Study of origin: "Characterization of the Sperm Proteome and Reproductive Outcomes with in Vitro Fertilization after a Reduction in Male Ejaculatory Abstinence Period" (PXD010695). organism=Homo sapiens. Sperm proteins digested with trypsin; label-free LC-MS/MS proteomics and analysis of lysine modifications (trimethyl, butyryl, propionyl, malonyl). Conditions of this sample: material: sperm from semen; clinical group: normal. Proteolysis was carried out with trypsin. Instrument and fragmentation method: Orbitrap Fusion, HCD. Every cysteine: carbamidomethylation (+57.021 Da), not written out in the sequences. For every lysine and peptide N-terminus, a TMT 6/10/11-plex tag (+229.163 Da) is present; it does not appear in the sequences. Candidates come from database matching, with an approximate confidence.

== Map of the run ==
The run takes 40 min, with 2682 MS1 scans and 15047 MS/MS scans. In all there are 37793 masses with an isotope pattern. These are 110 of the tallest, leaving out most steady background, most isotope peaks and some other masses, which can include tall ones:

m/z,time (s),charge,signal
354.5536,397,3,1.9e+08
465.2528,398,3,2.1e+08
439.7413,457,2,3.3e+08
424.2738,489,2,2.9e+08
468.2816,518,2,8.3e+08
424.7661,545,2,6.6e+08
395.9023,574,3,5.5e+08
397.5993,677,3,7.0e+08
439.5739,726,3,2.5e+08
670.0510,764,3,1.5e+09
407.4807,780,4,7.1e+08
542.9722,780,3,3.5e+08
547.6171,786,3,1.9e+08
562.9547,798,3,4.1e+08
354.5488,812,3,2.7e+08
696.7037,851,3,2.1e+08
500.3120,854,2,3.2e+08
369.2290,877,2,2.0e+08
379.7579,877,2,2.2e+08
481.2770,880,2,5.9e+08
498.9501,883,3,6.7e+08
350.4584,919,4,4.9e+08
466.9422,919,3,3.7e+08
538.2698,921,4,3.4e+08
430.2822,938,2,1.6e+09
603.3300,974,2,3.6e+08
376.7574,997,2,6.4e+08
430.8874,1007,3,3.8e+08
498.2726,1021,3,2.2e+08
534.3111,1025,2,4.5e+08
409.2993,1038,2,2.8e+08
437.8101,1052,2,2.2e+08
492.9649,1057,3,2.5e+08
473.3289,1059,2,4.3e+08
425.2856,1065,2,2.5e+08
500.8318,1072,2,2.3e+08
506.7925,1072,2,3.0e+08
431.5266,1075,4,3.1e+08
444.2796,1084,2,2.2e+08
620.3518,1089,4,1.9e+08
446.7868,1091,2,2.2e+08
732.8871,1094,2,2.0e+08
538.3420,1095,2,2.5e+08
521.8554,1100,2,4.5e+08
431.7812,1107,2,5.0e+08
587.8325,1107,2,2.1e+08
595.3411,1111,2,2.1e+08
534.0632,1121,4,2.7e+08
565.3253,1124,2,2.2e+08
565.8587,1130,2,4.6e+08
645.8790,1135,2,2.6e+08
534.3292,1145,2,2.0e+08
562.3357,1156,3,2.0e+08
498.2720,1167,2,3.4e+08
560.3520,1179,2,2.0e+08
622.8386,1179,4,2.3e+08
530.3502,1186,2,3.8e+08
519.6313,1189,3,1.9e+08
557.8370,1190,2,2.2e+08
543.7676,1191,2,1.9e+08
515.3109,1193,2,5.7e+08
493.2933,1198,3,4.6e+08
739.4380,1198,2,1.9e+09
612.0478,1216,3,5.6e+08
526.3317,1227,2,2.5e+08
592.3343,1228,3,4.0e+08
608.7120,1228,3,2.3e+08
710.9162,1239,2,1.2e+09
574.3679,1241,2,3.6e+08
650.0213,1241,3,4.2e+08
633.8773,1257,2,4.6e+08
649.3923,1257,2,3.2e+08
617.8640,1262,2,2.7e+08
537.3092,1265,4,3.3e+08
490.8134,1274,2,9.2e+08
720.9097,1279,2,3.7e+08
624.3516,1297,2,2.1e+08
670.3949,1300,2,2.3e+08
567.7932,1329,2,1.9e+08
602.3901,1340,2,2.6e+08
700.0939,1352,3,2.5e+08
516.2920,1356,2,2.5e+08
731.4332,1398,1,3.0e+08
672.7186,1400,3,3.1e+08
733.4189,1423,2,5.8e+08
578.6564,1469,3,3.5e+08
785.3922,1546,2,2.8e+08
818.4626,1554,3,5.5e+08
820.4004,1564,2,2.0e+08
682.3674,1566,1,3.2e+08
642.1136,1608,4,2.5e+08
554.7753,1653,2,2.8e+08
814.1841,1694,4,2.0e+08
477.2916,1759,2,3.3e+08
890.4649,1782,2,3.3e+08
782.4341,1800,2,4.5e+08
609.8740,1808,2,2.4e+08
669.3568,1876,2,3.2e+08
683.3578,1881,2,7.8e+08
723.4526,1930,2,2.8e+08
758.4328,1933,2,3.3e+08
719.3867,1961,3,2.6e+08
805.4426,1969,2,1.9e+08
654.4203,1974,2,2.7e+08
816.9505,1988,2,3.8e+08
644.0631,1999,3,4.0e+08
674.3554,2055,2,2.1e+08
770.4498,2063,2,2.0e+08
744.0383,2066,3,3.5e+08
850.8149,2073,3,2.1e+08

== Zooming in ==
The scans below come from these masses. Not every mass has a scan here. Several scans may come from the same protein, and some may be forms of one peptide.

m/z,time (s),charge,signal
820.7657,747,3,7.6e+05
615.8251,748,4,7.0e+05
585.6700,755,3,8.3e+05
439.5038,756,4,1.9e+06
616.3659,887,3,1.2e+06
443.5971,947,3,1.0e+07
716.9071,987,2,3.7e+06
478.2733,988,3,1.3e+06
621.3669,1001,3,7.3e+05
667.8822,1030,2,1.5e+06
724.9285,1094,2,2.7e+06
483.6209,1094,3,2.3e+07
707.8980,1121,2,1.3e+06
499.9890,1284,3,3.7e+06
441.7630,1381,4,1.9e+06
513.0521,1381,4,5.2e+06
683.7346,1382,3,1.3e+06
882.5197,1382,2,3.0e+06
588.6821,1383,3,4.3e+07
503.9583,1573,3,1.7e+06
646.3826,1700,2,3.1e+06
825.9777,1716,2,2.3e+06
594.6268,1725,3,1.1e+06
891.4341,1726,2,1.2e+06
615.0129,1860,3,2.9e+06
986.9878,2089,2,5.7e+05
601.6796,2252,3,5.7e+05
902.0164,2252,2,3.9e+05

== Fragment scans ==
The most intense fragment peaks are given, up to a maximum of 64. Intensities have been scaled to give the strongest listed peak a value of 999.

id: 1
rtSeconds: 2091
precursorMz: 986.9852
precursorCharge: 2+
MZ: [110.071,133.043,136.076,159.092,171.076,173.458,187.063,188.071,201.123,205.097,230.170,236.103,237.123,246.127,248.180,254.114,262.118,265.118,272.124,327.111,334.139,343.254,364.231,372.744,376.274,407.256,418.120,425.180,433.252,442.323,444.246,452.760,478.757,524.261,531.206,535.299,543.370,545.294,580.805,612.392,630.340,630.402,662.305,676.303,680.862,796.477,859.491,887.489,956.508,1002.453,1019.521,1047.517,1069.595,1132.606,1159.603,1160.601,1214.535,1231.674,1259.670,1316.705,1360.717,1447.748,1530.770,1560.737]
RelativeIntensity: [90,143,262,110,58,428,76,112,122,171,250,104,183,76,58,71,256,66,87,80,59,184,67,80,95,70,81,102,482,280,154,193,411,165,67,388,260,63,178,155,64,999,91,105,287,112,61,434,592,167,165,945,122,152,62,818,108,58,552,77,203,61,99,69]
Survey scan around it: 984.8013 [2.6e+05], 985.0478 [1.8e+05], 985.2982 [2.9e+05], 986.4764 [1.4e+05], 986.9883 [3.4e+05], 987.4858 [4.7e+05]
Proposed peptide: LVTSPCCIVTSTYGW
Probability: 99%
Protein: Heat shock protein HSP 90-alpha (HSP90AA1, P07900)
Ion assignments:
Imm-C(cam) 133.04
Imm-Y 136.08
Imm-W 159.09
int(VT) 201.12
y1+ 205.10
whole tag 230.17
int(TY-CO) 237.12
y2+ 262.12
int(TY) 265.12
b1+ 343.25
int(PCC) 418.12
y3+ 425.18
b2+ 442.32
int(PCCI) 531.21
b3+ 543.37
b4-H2O+ 612.39
b4+ 630.40
a6+ 859.49
b6+ 887.49
a7+ 1019.52
b7+ 1047.52
a8+ 1132.61
b8+ 1160.60
a9+ 1231.67
b9+ 1259.67
b10+ 1360.72
b11+ 1447.75

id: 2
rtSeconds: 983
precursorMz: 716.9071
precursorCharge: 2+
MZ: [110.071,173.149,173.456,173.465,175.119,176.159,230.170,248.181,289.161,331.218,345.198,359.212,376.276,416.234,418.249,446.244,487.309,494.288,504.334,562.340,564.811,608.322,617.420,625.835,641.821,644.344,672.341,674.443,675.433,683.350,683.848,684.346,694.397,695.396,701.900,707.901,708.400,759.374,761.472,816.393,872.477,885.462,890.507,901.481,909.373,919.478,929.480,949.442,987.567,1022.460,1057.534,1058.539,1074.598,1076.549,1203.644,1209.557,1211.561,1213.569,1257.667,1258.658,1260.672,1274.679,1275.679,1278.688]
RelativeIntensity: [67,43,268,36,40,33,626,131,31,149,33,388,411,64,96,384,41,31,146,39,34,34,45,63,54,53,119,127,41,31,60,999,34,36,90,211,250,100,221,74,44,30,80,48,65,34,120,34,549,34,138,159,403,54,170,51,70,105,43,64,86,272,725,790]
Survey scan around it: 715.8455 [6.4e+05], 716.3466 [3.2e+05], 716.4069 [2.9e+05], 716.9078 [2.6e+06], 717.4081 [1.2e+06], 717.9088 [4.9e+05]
Proposed peptide: ESPESGLQK
Probability: 99%
Protein: Leucine-rich repeat-containing protein 34 (LRRC34, Q8IZ02)
Ion assignments:
whole tag 230.17
a1+ 331.22
b1+ 359.21
y1+ 376.28
a2+ 418.25
b2+ 446.24
y2-NH3+ 487.31
y7++ 494.29
y2+ 504.33
y3+ 617.42
a4+ 644.34
b4+ 672.34
y4+ 674.44
precursor-H2O++ 707.90
precursor-NH3++ 708.40
b5+ 759.37
y5+ 761.47
b6+ 816.39
y6+ 890.51
a7+ 901.48
b7+ 929.48
y7+ 987.57
b8+ 1057.53
b8+ 13C 1058.54
y8+ 1074.60

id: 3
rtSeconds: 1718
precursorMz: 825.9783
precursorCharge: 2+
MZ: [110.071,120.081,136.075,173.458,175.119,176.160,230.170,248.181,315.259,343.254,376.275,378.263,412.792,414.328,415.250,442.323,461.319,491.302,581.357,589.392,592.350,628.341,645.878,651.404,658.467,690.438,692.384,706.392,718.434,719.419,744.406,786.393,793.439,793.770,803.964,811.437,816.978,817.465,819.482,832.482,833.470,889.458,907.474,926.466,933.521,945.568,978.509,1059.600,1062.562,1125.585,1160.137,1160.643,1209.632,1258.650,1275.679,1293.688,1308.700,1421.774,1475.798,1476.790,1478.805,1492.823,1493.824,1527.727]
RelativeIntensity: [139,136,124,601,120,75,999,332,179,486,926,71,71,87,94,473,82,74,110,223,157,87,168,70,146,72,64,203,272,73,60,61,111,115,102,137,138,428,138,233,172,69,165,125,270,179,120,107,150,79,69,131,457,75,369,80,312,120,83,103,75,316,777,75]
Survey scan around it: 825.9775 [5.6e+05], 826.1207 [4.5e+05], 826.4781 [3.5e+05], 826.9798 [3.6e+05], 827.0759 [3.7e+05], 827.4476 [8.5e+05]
Proposed peptide: LVFENLNTDK
Probability: 99%
Protein: Isoform 2 of TSC22 domain family protein 3 (TSC22D3, Q99576-3)
Ion assignments:
Imm-F 120.08
whole tag 230.17
a1+ 315.26
b1+ 343.25
y1+ 376.28
a2+ 414.33
b2+ 442.32
y2+ 491.30
b3+ 589.39
y3+ 592.35
a4+ 690.44
y4+ 706.39
b4+ 718.43
precursor-H2O++ 816.98
precursor-NH3++ 817.47
y5+ 819.48
b5+ 832.48
y6+ 933.52
b6+ 945.57
b7+ 1059.60
y7+ 1062.56
b8+ 1160.64
y8+ 1209.63
b9-NH3+ 1258.65
b9+ 1275.68
y9+ 1308.70

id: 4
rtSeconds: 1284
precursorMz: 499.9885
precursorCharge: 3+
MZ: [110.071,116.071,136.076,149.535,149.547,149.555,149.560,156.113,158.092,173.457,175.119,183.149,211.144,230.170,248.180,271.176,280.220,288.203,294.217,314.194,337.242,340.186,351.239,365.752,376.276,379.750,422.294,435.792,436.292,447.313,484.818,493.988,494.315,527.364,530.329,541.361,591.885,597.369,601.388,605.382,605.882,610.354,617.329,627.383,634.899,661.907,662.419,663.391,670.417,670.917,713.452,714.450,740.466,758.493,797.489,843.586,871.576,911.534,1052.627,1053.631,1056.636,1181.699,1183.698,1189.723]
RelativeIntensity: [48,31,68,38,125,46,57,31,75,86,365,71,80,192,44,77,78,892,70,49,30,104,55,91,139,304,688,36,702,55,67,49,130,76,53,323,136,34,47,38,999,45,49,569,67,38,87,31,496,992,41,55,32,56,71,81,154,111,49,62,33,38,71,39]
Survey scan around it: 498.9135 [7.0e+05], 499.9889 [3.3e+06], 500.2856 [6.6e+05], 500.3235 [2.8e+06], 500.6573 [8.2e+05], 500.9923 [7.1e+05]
Proposed peptide: KNGIPLELR
Probability: 99%
Protein: Glutathione S-transferase theta-2B (GSTT2B, P0CG30) (or a close relative)
Ion assignments:
y1-NH3+ 158.09
y1+ 175.12
int(IP-CO) 183.15
int(IP) 211.14
whole tag 230.17
y2-NH3+ 271.18
y2+ 288.20
b1++ 294.22
y5++ 314.19
int(PLE) 340.19
b2++ 351.24
b3++ 379.75
b4++ 436.29
b5++ 484.82
precursor-H2O+++ 493.99
precursor-NH3+++ 494.32
y4+ 530.33
b6++ 541.36
b7-NH3++ 597.37
b7++ 605.88
y5-NH3+ 610.35
y5+ 627.38
b8++ 662.42
y6+ 740.47
b3+ 758.49
y7+ 797.49
a4+ 843.59
b4+ 871.58
y8+ 911.53

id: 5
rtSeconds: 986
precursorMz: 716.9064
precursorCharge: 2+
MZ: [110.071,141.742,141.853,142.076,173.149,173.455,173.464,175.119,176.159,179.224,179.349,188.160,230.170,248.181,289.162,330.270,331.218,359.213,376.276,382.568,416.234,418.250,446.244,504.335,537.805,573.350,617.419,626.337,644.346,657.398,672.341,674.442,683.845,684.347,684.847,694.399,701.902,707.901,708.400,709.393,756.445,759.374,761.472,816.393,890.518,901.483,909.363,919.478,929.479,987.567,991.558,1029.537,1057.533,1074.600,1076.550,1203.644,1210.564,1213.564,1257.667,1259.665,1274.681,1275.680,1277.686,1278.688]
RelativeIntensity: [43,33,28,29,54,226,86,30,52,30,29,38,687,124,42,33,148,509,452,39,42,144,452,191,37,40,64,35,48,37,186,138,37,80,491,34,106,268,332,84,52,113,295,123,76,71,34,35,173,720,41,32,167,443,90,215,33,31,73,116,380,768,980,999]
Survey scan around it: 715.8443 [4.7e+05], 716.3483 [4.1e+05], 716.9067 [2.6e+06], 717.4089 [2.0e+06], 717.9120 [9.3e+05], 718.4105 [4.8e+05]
The same precursor as scan 2 and at about the same time. Shared peaks include scan 2's y1+, y2+, y3+, y4+, y5+, y6+, y7+ and y8+.
Proposed peptide: ESPESGLQK
Probability: 99%
Protein: Leucine-rich repeat-containing protein 34 (LRRC34, Q8IZ02)
Ion assignments:
whole tag 230.17
a1+ 331.22
b1+ 359.21
y1+ 376.28
a2+ 418.25
b2+ 446.24
y2+ 504.34
y8++ 537.81
y3+ 617.42
a4+ 644.35
b4+ 672.34
y4+ 674.44
precursor-H2O++ 707.90
precursor-NH3++ 708.40
b5+ 759.37
y5+ 761.47
b6+ 816.39
y6+ 890.52
a7+ 901.48
b7+ 929.48
y7+ 987.57
a8+ 1029.54
b8+ 1057.53
y8+ 1074.60

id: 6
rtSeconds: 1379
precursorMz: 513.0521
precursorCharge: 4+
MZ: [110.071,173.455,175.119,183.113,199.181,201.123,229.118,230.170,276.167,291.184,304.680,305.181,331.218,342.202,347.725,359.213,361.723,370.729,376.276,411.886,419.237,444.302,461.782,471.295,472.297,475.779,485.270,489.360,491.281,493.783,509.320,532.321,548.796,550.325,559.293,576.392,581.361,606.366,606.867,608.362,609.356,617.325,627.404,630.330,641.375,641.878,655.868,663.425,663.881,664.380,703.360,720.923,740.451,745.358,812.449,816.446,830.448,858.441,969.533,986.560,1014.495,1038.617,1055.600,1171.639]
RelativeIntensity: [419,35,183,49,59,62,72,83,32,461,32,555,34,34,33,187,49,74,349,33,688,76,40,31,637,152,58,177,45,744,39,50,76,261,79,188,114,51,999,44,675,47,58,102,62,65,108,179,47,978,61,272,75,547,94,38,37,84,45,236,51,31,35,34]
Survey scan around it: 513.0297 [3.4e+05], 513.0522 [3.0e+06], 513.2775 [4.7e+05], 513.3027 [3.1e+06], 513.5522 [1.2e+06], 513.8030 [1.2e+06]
Proposed peptide: ELHIN[Deamidated]LIPNKQDR
Probability: 99%
Protein: Heat shock protein HSP 90-alpha (HSP90AA1, P07900)
Ion assignments:
Imm-H 110.07
y1+ 175.12
int(IN[Deamidated]-CO) 201.12
int(IN[Deamidated]) 229.12
whole tag 230.17
b3++ 305.18
a1+ 331.22
int(IN[Deamidated]L) 342.20
b1+ 359.21
b4++ 361.72
b5++ 419.24
a2+ 444.30
b2+ 472.30
b6++ 475.78
y6-NH3++ 485.27
y6++ 493.78
b7++ 532.32
y7++ 550.33
a3+ 581.36
y8++ 606.87
b3+ 609.36
y9-NH3++ 655.87
y9++ 664.38
y10++ 720.92
int(PNKQD) 812.45
y6-NH3+ 969.53
y6+ 986.56

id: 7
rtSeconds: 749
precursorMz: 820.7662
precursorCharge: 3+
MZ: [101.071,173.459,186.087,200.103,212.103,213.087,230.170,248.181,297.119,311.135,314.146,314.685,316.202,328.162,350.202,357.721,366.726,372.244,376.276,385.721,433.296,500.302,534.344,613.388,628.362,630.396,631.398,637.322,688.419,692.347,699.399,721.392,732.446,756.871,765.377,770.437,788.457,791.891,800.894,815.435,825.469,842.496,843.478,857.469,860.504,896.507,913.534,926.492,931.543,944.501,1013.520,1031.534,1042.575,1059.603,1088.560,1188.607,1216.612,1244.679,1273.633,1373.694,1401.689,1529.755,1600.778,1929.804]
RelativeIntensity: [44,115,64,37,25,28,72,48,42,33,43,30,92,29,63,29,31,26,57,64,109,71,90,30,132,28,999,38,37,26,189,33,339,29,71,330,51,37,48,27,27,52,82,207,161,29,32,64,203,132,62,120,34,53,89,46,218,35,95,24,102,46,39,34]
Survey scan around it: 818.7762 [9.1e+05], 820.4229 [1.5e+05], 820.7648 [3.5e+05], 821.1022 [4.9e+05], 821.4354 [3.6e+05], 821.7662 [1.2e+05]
Proposed peptide: AAQQAASSSGQGQQAQTPTGK
Probability: 99%
Protein: Casein kinase I isoform alpha (CSNK1A1, P48729)
Ion assignments:
Imm-Q 101.07
int(GQ) 186.09
int(AQ) 200.10
whole tag 230.17
int(QGQ) 314.15
y4++ 316.20
int(AQQ) 328.16
y5-H2O++ 357.72
y5++ 366.73
b2+ 372.24
y1+ 376.28
y2+ 433.30
b3+ 500.30
y3+ 534.34
y4-H2O+ 613.39
b4+ 628.36
y4+ 631.40
b5+ 699.40
y5+ 732.45
b6+ 770.44
y6-H2O+ 842.50
y6-NH3+ 843.48
b7+ 857.47
y6+ 860.50
y7-H2O+ 913.53
b8-H2O+ 926.49
y7+ 931.54
b8+ 944.50
b9-H2O+ 1013.52
b9+ 1031.53
y8-NH3+ 1042.58
y8+ 1059.60
b10+ 1088.56
b11+ 1216.61
y10+ 1244.68
b12+ 1273.63
a13+ 1373.69
b13+ 1401.69
b14+ 1529.76
b15+ 1600.78

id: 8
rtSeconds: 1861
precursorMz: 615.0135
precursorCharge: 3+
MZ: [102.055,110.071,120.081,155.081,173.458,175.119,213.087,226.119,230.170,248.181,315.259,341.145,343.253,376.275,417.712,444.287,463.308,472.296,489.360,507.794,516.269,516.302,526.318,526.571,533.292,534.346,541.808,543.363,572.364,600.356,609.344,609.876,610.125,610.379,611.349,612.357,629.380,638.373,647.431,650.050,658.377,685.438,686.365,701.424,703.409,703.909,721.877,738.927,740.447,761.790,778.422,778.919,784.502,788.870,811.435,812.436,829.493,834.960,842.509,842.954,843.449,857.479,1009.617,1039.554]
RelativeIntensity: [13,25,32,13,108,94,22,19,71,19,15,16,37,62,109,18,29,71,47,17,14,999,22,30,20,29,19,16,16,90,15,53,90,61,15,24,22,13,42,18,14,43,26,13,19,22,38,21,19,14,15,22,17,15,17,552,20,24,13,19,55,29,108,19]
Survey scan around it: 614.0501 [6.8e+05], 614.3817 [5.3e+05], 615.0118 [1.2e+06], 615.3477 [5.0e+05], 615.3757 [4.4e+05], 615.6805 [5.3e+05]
Proposed peptide: LEQPDPGAVAAAAILR plus a sodium ion in place of a proton (+21.982 Da), site not determined
Probability: 90%
Protein: Triokinase/FMN cyclase (TKFC, Q3LXA3)
Ion assignments:
Imm-E 102.06
y1+ 175.12
whole tag 230.17
a1+ 315.26
b1+ 343.25
b2+ 472.30
y5+ 543.36
a3+ 572.36
b3+ 600.36
precursor-NH3+++ 609.34
y7+ 685.44
y14++ 686.37
y8+ 784.50
y11+ 1009.62

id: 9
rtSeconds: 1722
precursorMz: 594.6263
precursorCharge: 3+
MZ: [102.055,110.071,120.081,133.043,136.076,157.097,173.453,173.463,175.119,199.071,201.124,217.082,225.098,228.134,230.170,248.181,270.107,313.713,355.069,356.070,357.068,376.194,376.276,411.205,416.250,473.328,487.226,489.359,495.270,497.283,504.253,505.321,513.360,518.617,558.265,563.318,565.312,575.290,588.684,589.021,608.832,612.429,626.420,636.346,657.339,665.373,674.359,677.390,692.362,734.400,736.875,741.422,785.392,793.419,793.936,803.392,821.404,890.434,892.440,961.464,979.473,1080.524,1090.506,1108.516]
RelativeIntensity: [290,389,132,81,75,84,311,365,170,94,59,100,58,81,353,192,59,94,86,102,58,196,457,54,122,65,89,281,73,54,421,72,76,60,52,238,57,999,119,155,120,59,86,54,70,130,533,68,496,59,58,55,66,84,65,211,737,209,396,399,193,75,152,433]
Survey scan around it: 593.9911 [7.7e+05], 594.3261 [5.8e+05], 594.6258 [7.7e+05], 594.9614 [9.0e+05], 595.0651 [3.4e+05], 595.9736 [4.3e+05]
Proposed peptide: WFEEASEVAQSNR
Probability: 99%
Protein: DDB1- and CUL4-associated factor 6 (DCAF6, Q58WW2)
Ion assignments:
Imm-E 102.06
Imm-F 120.08
y1+ 175.12
int(SE-H2O) 199.07
int(SE) 217.08
whole tag 230.17
y3+ 376.19
b1+ 416.25
y4-NH3+ 487.23
y4+ 504.25
y5-NH3+ 558.27
b2+ 563.32
y5+ 575.29
y6+ 674.36
b3+ 692.36
y7-H2O+ 785.39
b4+ 821.40
y8+ 890.43
b5+ 892.44
y9+ 961.46
b6+ 979.47
a7+ 1080.52
y10+ 1090.51
b7+ 1108.52

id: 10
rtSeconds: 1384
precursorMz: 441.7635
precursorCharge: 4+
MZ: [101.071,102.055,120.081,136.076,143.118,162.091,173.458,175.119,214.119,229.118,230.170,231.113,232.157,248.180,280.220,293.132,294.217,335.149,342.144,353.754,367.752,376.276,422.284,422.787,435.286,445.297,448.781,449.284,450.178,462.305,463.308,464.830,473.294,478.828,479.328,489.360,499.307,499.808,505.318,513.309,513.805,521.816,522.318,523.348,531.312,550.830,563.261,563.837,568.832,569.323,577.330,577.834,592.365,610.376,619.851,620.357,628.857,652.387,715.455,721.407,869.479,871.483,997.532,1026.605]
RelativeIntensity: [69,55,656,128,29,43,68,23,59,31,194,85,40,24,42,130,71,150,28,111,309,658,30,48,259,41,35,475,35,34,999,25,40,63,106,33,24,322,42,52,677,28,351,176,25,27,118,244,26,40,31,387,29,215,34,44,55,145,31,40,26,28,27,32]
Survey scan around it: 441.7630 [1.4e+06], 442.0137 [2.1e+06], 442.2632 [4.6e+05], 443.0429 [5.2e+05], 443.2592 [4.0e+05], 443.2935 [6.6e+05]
Proposed peptide: KFYEQFSK
Probability: 99%
Protein: Heat shock protein HSP 90-alpha (HSP90AA1, P07900)
Ion assignments:
Imm-Q 101.07
Imm-E 102.06
Imm-F 120.08
Imm-Y 136.08
whole tag 230.17
y2++ 232.16
b1++ 294.22
b2++ 367.75
y1+ 376.28
y2-H2O+ 445.30
b3++ 449.28
y2+ 463.31
b4++ 513.81
b5-H2O++ 568.83
b5-NH3++ 569.32
b5++ 577.83
y3-H2O+ 592.37
y3+ 610.38
y4-NH3+ 721.41
b4+ 1026.61

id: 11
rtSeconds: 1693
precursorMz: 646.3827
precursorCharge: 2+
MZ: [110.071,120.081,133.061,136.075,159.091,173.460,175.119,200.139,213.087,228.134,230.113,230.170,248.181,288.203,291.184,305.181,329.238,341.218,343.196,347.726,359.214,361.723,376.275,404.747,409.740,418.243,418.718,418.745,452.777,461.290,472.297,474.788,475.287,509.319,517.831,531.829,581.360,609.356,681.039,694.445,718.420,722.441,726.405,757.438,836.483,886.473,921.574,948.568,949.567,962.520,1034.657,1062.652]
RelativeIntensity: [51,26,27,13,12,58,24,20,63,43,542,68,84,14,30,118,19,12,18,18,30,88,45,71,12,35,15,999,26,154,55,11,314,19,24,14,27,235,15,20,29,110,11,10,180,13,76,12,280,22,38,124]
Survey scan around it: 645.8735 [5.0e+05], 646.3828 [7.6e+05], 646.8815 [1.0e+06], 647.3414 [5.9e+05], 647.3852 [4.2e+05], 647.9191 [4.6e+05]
Relative to scan 6, the neutral mass is about 757.43 Da lighter. The peaks in common include that scan's b1+, b2+, b3+ and b4++.
Proposed peptide: ELHINLIPN
Probability: 99%
Protein: Heat shock protein HSP 90-alpha (HSP90AA1, P07900) (or a close relative)
Ion assignments:
Imm-H 110.07
y1+ 133.06
int(IN-CO) 200.14
y2-NH3+ 213.09
int(IN) 228.13
y2+ 230.11
whole tag 230.17
int(INL) 341.22
y3+ 343.20
b1+ 359.21
b4++ 361.72
b5-H2O++ 409.74
b5++ 418.75
b2+ 472.30
b6++ 475.29
b7++ 531.83
a3+ 581.36
b3+ 609.36
a4+ 694.45
b4+ 722.44
b5+ 836.48
a6+ 921.57
b6+ 949.57
a7+ 1034.66
b7+ 1062.65

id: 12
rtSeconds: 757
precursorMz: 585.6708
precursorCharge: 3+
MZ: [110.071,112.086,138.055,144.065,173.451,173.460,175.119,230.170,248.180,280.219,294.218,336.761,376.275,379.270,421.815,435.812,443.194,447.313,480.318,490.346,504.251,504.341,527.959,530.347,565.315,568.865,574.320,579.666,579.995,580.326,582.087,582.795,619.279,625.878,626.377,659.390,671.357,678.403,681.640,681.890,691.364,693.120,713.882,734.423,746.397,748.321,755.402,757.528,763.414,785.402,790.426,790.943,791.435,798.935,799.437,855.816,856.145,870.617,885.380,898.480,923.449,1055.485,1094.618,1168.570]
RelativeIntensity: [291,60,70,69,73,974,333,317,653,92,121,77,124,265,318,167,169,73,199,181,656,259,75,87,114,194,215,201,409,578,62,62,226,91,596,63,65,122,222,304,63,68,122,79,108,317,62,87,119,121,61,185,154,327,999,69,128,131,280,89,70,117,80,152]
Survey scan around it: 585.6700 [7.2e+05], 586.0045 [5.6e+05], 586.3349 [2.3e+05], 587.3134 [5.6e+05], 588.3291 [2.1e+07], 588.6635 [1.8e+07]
Proposed peptide: KLGIHEDSQNR
Probability: 99%
Protein: Heat shock protein HSP 90-alpha (HSP90AA1, P07900)
Ion assignments:
Imm-H 110.07
Imm-R-NH3 112.09
y1+ 175.12
whole tag 230.17
b1++ 294.22
b3++ 379.27
b4++ 435.81
y7++ 443.19
y4+ 504.25
b5++ 504.34
b6++ 568.87
precursor-H2O+++ 579.67
precursor-NH3+++ 580.00
precursor-NH3+++ 13C 580.33
y5+ 619.28
b7++ 626.38
y6+ 748.32
b3+ 757.53
b10++ 790.94
b4+ 870.62
y7+ 885.38
y9+ 1055.49
y10+ 1168.57

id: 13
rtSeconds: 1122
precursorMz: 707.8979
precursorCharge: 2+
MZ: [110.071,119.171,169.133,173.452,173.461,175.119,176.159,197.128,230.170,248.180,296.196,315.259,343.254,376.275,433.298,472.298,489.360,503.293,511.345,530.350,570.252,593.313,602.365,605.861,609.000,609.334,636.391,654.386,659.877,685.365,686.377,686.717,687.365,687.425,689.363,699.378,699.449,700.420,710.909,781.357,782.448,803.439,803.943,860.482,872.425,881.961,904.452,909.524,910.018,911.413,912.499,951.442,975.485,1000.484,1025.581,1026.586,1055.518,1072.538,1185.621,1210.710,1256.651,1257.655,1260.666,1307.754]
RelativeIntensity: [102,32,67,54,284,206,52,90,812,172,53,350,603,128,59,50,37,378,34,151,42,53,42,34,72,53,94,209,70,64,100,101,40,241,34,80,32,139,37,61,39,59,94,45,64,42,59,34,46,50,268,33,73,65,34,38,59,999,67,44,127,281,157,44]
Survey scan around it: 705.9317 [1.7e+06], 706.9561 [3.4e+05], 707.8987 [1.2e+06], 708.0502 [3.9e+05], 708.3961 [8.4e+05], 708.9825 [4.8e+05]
Proposed peptide: LPANTADISQR
Probability: 99%
Protein: Probable E3 ubiquitin-protein ligase HERC1 (HERC1, Q15751)
Ion assignments:
y1+ 175.12
whole tag 230.17
a1+ 315.26
b1+ 343.25
y4+ 503.29
b3+ 511.35
int(PANTAD) 570.25
y6+ 689.36
precursor-NH3++ 699.38
y8+ 904.45
b7+ 912.50
y9+ 975.49
b8+ 1025.58
b8+ 13C 1026.59
y10-NH3+ 1055.52
y10+ 1072.54

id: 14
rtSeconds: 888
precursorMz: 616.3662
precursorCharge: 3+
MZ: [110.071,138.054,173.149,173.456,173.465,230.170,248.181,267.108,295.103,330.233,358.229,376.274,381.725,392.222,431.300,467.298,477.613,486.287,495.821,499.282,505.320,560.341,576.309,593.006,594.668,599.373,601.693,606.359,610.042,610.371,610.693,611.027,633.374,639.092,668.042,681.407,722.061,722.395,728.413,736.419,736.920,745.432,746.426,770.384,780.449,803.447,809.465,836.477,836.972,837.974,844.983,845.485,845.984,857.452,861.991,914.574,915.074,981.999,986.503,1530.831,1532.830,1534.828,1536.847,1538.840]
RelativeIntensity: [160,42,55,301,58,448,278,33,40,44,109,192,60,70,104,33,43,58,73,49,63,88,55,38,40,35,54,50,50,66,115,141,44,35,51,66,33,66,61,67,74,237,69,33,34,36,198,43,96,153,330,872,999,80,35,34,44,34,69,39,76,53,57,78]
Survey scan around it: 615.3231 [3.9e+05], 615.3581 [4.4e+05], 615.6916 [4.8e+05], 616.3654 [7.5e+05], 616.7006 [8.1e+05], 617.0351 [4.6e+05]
Proposed peptide: QQLEEEQKK
Probability: 99%
Protein: Ceramide kinase (CERK, Q8TCT0)
Ion assignments:
whole tag 230.17
a1+ 330.23
b1+ 358.23
y1+ 376.27
y3++ 431.30
b2+ 486.29
y4++ 495.82
y5++ 560.34
b3+ 599.37
precursor-H2O+++ 610.37
precursor-NH3+++ 610.69
precursor-NH3+++ 13C 611.03
y7++ 681.41
b4+ 728.41
b8++ 736.42
y8-NH3++ 736.92
y8++ 745.43
b5+ 857.45
b6+ 986.50

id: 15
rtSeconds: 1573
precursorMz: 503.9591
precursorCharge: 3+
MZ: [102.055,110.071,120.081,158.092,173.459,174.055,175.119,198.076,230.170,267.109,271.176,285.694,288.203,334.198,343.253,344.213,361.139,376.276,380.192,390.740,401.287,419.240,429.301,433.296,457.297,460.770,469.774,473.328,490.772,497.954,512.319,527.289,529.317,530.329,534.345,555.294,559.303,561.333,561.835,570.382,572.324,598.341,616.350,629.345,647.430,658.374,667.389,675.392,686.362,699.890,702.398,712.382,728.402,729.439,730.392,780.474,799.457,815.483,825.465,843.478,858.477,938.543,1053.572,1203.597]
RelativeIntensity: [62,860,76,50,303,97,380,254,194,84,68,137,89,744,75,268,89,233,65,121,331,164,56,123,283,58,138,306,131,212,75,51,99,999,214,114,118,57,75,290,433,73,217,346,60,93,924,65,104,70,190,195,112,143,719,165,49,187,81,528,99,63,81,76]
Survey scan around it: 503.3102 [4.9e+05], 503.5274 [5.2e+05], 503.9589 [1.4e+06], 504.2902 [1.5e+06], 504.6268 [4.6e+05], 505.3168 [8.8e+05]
Proposed peptide: unassigned

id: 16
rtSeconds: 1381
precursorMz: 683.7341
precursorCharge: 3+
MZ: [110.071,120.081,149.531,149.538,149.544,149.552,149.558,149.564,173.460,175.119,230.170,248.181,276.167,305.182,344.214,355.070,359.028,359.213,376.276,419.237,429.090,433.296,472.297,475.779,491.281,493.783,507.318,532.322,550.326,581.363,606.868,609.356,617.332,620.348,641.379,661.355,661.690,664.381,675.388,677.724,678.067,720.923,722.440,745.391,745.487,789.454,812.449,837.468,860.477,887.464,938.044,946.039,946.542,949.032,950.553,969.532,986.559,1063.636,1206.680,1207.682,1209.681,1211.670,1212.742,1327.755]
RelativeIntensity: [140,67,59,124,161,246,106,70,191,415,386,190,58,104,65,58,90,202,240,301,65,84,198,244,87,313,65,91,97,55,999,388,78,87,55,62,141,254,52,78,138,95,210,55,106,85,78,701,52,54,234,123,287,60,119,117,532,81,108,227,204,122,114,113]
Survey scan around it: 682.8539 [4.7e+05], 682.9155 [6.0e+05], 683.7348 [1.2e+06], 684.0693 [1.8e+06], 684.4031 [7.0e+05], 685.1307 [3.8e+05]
Same neutral mass as scan 6, at another charge and at about the same time. Recurring here: scan 6's b7++, y1+, y6+, y6++, y7++, y8++, y9++ and y10++.
Proposed peptide: ELHIN[Deamidated]LIPNKQDR
Probability: 99%
Protein: Heat shock protein HSP 90-alpha (HSP90AA1, P07900)
Ion assignments:
Imm-H 110.07
y1+ 175.12
whole tag 230.17
b3++ 305.18
b1+ 359.21
b5++ 419.24
b2+ 472.30
b6++ 475.78
y6++ 493.78
b7++ 532.32
y7++ 550.33
a3+ 581.36
y8++ 606.87
b3+ 609.36
y9++ 664.38
precursor-H2O+++ 677.72
y10++ 720.92
b4+ 722.44
y11++ 789.45
int(PNKQD) 812.45
b5+ 837.47
b12++ 938.04
b6+ 950.55
y6-NH3+ 969.53
y6+ 986.56
b7+ 1063.64
y9+ 1327.76

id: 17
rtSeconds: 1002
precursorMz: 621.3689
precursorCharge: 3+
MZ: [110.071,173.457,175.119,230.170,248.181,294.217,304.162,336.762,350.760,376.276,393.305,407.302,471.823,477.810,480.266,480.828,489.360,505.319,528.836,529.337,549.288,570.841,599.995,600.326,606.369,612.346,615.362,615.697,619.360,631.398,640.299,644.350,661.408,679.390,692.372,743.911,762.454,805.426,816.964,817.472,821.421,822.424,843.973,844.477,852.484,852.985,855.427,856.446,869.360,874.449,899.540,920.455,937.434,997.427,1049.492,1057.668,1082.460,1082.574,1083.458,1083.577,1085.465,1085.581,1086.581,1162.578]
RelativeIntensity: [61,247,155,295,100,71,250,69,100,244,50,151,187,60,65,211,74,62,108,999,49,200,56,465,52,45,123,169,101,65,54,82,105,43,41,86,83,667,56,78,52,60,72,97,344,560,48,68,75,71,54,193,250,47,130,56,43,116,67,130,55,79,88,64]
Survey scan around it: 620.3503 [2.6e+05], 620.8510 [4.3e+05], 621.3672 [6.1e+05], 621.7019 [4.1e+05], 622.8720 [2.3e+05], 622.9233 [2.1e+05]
Proposed peptide: KIIEN[Deamidated]GENEK
Probability: 99%
Protein: Oligoribonuclease, mitochondrial (REXO2, Q9Y3B8)
Ion assignments:
whole tag 230.17
b1++ 294.22
b2++ 350.76
y1+ 376.28
b3++ 407.30
b4++ 471.82
y2+ 505.32
b5++ 529.34
precursor-H2O+++ 615.36
precursor-NH3+++ 615.70
y3+ 619.36
b8++ 679.39
b9++ 743.91
y5+ 805.43
y6+ 920.46
y7+ 1049.49
b5+ 1057.67
y8+ 1162.58

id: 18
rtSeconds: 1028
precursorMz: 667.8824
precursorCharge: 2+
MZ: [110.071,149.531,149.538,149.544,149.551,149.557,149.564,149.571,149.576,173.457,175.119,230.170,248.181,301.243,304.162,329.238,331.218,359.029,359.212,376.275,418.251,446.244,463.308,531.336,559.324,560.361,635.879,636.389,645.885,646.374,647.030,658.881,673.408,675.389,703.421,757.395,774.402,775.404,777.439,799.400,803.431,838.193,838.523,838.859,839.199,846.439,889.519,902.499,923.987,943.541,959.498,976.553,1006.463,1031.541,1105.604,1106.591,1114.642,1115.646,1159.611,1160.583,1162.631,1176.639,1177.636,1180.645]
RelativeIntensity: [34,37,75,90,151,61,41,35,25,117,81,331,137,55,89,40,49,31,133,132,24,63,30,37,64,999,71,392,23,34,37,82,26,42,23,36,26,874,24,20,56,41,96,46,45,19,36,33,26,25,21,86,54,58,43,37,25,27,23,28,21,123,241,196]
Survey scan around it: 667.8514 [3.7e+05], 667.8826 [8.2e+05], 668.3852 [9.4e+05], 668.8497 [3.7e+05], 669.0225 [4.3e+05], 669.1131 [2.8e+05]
Proposed peptide: ESLTDPSK
Probability: 99%
Protein: Heat shock protein HSP 90-alpha (HSP90AA1, P07900) (or a close relative)
Ion assignments:
whole tag 230.17
a1+ 331.22
b1+ 359.21
y1+ 376.28
a2+ 418.25
b2+ 446.24
y2+ 463.31
a3+ 531.34
b3+ 559.32
y3+ 560.36
precursor-H2O++ 658.88
y4+ 675.39
b5-H2O+ 757.40
b5+ 775.40
y6+ 889.52
y7+ 976.55

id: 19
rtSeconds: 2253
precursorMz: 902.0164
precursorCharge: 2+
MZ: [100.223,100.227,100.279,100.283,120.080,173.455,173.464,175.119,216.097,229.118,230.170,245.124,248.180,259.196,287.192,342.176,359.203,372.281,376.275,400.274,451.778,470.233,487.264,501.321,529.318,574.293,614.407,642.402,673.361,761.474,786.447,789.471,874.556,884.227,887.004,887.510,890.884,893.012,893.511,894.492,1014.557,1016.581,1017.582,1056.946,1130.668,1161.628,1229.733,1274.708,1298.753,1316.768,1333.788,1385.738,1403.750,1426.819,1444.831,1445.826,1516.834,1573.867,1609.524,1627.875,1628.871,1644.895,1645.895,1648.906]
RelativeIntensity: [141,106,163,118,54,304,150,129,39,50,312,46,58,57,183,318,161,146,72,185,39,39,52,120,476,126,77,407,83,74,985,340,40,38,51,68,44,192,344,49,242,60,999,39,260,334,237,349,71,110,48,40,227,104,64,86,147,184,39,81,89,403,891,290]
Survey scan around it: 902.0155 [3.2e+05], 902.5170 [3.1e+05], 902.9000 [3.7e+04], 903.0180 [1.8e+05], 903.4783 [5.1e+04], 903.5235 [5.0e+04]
Proposed peptide: GLELFLDLVSQPSR
Probability: 99%
Protein: Glutathione S-transferase theta-2B (GSTT2B, P0CG30) (or a close relative)
Ion assignments:
Imm-F 120.08
y1+ 175.12
int(SQ) 216.10
int(LD) 229.12
whole tag 230.17
y2-NH3+ 245.12
a1+ 259.20
b1+ 287.19
y3-NH3+ 342.18
y3+ 359.20
a2+ 372.28
b2+ 400.27
y4-NH3+ 470.23
y4+ 487.26
a3+ 501.32
b3+ 529.32
y5+ 574.29
a4+ 614.41
b4+ 642.40
y6+ 673.36
a5+ 761.47
y7+ 786.45
b5+ 789.47
precursor-H2O++ 893.01
precursor-H2O++ 13C 893.51
y9+ 1014.56
b7+ 1017.58
b8+ 1130.67
y10+ 1161.63
b9+ 1229.73
y11+ 1274.71
b10-H2O+ 1298.75
b10+ 1316.77
y12-H2O+ 1385.74
y12+ 1403.75
b11-H2O+ 1426.82
b11+ 1444.83
b11+ 13C 1445.83
y13+ 1516.83

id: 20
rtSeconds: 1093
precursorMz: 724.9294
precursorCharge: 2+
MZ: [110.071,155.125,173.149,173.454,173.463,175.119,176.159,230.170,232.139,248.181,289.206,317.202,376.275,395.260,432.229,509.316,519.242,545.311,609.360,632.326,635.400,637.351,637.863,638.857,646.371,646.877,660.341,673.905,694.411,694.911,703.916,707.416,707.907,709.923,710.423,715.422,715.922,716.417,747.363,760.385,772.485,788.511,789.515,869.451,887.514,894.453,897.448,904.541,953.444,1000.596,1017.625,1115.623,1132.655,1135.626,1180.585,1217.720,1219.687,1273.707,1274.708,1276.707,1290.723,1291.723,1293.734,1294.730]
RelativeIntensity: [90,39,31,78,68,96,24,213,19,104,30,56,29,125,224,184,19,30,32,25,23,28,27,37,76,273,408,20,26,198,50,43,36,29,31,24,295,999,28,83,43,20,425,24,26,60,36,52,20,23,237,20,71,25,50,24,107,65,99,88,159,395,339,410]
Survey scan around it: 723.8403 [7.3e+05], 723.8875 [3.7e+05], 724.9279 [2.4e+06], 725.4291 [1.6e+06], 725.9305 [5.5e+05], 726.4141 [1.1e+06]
Proposed peptide: SDLDSLKGR
Probability: 99%
Protein: Triokinase/FMN cyclase (TKFC, Q3LXA3)
Ion assignments:
y1+ 175.12
whole tag 230.17
y2+ 232.14
a1+ 289.21
b1+ 317.20
y5++ 395.26
b2+ 432.23
y7++ 509.32
b3+ 545.31
b7++ 609.36
b4+ 660.34
precursor-H2O++ 715.92
precursor-NH3++ 716.42
y5-NH3+ 772.49
y5+ 789.52
y6-NH3+ 887.51
y6+ 904.54
y7-NH3+ 1000.60
y7+ 1017.63
y8-NH3+ 1115.62
y8+ 1132.66
b7+ 1217.72

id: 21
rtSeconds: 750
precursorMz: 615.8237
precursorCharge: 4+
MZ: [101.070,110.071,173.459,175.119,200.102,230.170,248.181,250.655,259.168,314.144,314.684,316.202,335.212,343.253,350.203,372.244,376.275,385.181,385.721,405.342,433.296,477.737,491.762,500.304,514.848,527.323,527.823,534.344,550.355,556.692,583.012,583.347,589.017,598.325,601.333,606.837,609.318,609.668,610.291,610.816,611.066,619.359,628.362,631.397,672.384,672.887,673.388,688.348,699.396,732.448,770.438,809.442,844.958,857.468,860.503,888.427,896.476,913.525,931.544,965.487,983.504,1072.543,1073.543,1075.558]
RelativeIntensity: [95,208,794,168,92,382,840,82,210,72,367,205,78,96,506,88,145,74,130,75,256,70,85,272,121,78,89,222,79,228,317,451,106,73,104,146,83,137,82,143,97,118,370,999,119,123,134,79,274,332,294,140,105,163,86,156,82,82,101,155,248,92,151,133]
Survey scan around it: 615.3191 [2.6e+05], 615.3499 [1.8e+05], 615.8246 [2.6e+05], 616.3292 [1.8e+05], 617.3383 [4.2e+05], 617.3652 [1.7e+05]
Same neutral mass as scan 7, in a different charge state and at about the same time. Recurring here: that scan's y1+, y2+, y3+, y4+, y4++, y5+, y6+ and y7+.
Proposed peptide: AAQQAASSSGQGQQAQTPTGK
Probability: 90%
Protein: Casein kinase I isoform alpha (CSNK1A1, P48729)
Ion assignments:
Imm-Q 101.07
whole tag 230.17
int(QGQ) 314.14
y4++ 316.20
b2+ 372.24
y1+ 376.28
int(GQQA) 385.18
y2+ 433.30
b3+ 500.30
y3+ 534.34
b4+ 628.36
y4+ 631.40
b5+ 699.40
y5+ 732.45
b6+ 770.44
b7+ 857.47
y6+ 860.50
y7-H2O+ 913.53
y7+ 931.54

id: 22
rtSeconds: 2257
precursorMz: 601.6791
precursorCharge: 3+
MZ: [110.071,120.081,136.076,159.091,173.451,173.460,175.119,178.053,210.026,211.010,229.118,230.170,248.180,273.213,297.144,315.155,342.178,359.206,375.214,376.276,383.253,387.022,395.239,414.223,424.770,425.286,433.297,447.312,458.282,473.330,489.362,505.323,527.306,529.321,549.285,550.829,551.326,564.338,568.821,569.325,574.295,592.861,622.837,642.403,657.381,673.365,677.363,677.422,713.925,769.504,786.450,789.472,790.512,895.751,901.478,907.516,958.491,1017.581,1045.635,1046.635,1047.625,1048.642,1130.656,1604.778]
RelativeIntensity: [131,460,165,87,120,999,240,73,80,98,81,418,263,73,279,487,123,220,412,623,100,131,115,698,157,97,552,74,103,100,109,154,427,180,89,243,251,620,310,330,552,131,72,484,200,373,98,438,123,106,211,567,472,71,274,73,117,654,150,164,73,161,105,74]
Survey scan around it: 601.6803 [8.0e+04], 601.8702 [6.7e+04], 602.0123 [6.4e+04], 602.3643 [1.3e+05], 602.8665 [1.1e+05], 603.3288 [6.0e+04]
The same neutral mass as scan 19, at another charge and at about the same time. Shared peaks include scan 19's b5+, b7+, b8+, y1+, y3+, y5+, y6+ and y7+.
Proposed peptide: GLELFLDLVSQPSR
Probability: 99%
Protein: Glutathione S-transferase theta-2B (GSTT2B, P0CG30) (or a close relative)
Ion assignments:
Imm-F 120.08
y1+ 175.12
whole tag 230.17
y3-NH3+ 342.18
y3+ 359.21
b3+ 529.32
y5+ 574.30
b4+ 642.40
y6+ 673.37
y7+ 786.45
b5+ 789.47
y8+ 901.48
b7+ 1017.58
b8+ 1130.66

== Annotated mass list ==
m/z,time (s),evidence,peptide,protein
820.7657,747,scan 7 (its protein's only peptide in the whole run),AAQQAASSSGQGQQAQTPTGK,CSNK1A1 (rests on one peptide)
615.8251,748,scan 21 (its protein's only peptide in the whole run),AAQQAASSSGQGQQAQTPTGK,CSNK1A1 (rests on one peptide)
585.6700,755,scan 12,KLGIHEDSQNR,HSP90AA1
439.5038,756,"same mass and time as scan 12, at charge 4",KLGIHEDSQNR,HSP90AA1
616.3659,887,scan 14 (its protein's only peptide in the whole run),QQLEEEQKK,CERK (rests on one peptide)
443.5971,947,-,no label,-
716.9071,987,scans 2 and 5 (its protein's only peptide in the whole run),ESPESGLQK,LRRC34 (rests on one peptide)
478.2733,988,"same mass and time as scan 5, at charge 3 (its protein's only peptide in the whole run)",ESPESGLQK,LRRC34 (rests on one peptide)
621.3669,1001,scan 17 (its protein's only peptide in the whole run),KIIEN[Deamidated]GENEK,REXO2 (rests on one peptide)
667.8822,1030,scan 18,ESLTDPSK,HSP90AA1 (or a close relative)
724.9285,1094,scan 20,SDLDSLKGR,TKFC
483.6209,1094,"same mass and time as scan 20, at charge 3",SDLDSLKGR,TKFC
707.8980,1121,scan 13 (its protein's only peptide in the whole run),LPANTADISQR,HERC1 (rests on one peptide)
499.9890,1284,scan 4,KNGIPLELR,GSTT2B (or a close relative)
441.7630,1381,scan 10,KFYEQFSK,HSP90AA1
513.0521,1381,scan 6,ELHIN[Deamidated]LIPNKQDR,HSP90AA1
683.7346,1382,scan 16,ELHIN[Deamidated]LIPNKQDR,HSP90AA1
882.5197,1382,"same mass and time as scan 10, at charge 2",KFYEQFSK,HSP90AA1
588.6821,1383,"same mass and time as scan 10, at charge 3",KFYEQFSK,HSP90AA1
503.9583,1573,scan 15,no label,-
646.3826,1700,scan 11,ELHINLIPN,HSP90AA1 (or a close relative)
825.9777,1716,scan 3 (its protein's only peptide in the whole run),LVFENLNTDK,TSC22D3 (rests on one peptide)
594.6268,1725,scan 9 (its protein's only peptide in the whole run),WFEEASEVAQSNR,DCAF6 (rests on one peptide)
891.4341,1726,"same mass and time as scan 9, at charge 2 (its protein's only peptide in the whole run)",WFEEASEVAQSNR,DCAF6 (rests on one peptide)
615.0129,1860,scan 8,"LEQPDPGAVAAAAILR plus a sodium ion in place of a proton (+21.982 Da), site not determined",TKFC
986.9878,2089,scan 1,LVTSPCCIVTSTYGW,HSP90AA1
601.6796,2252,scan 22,GLELFLDLVSQPSR,GSTT2B (or a close relative)
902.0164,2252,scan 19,GLELFLDLVSQPSR,GSTT2B (or a close relative)

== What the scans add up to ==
- Scans 1, 6, 10, 11, 12, 16 and 18: 6 peptides of Heat shock protein HSP 90-alpha (HSP90AA1, P07900). These scans cover residues 62-69, 75-87, 436-443, 446-456 and 592-606 of its 732 residues. 2 of the peptides could also come from a close relative.
- Scans 4, 19 and 22: 2 peptides of Glutathione S-transferase theta-2B (GSTT2B, P0CG30). These scans cover residues 2-15 and 23-31 of its 244 residues. Each could also come from a close relative.
- Scans 8 and 20: 2 peptides of Triokinase/FMN cyclase (TKFC, Q3LXA3). These scans cover residues 40-48 and 552-567 of its 575 residues.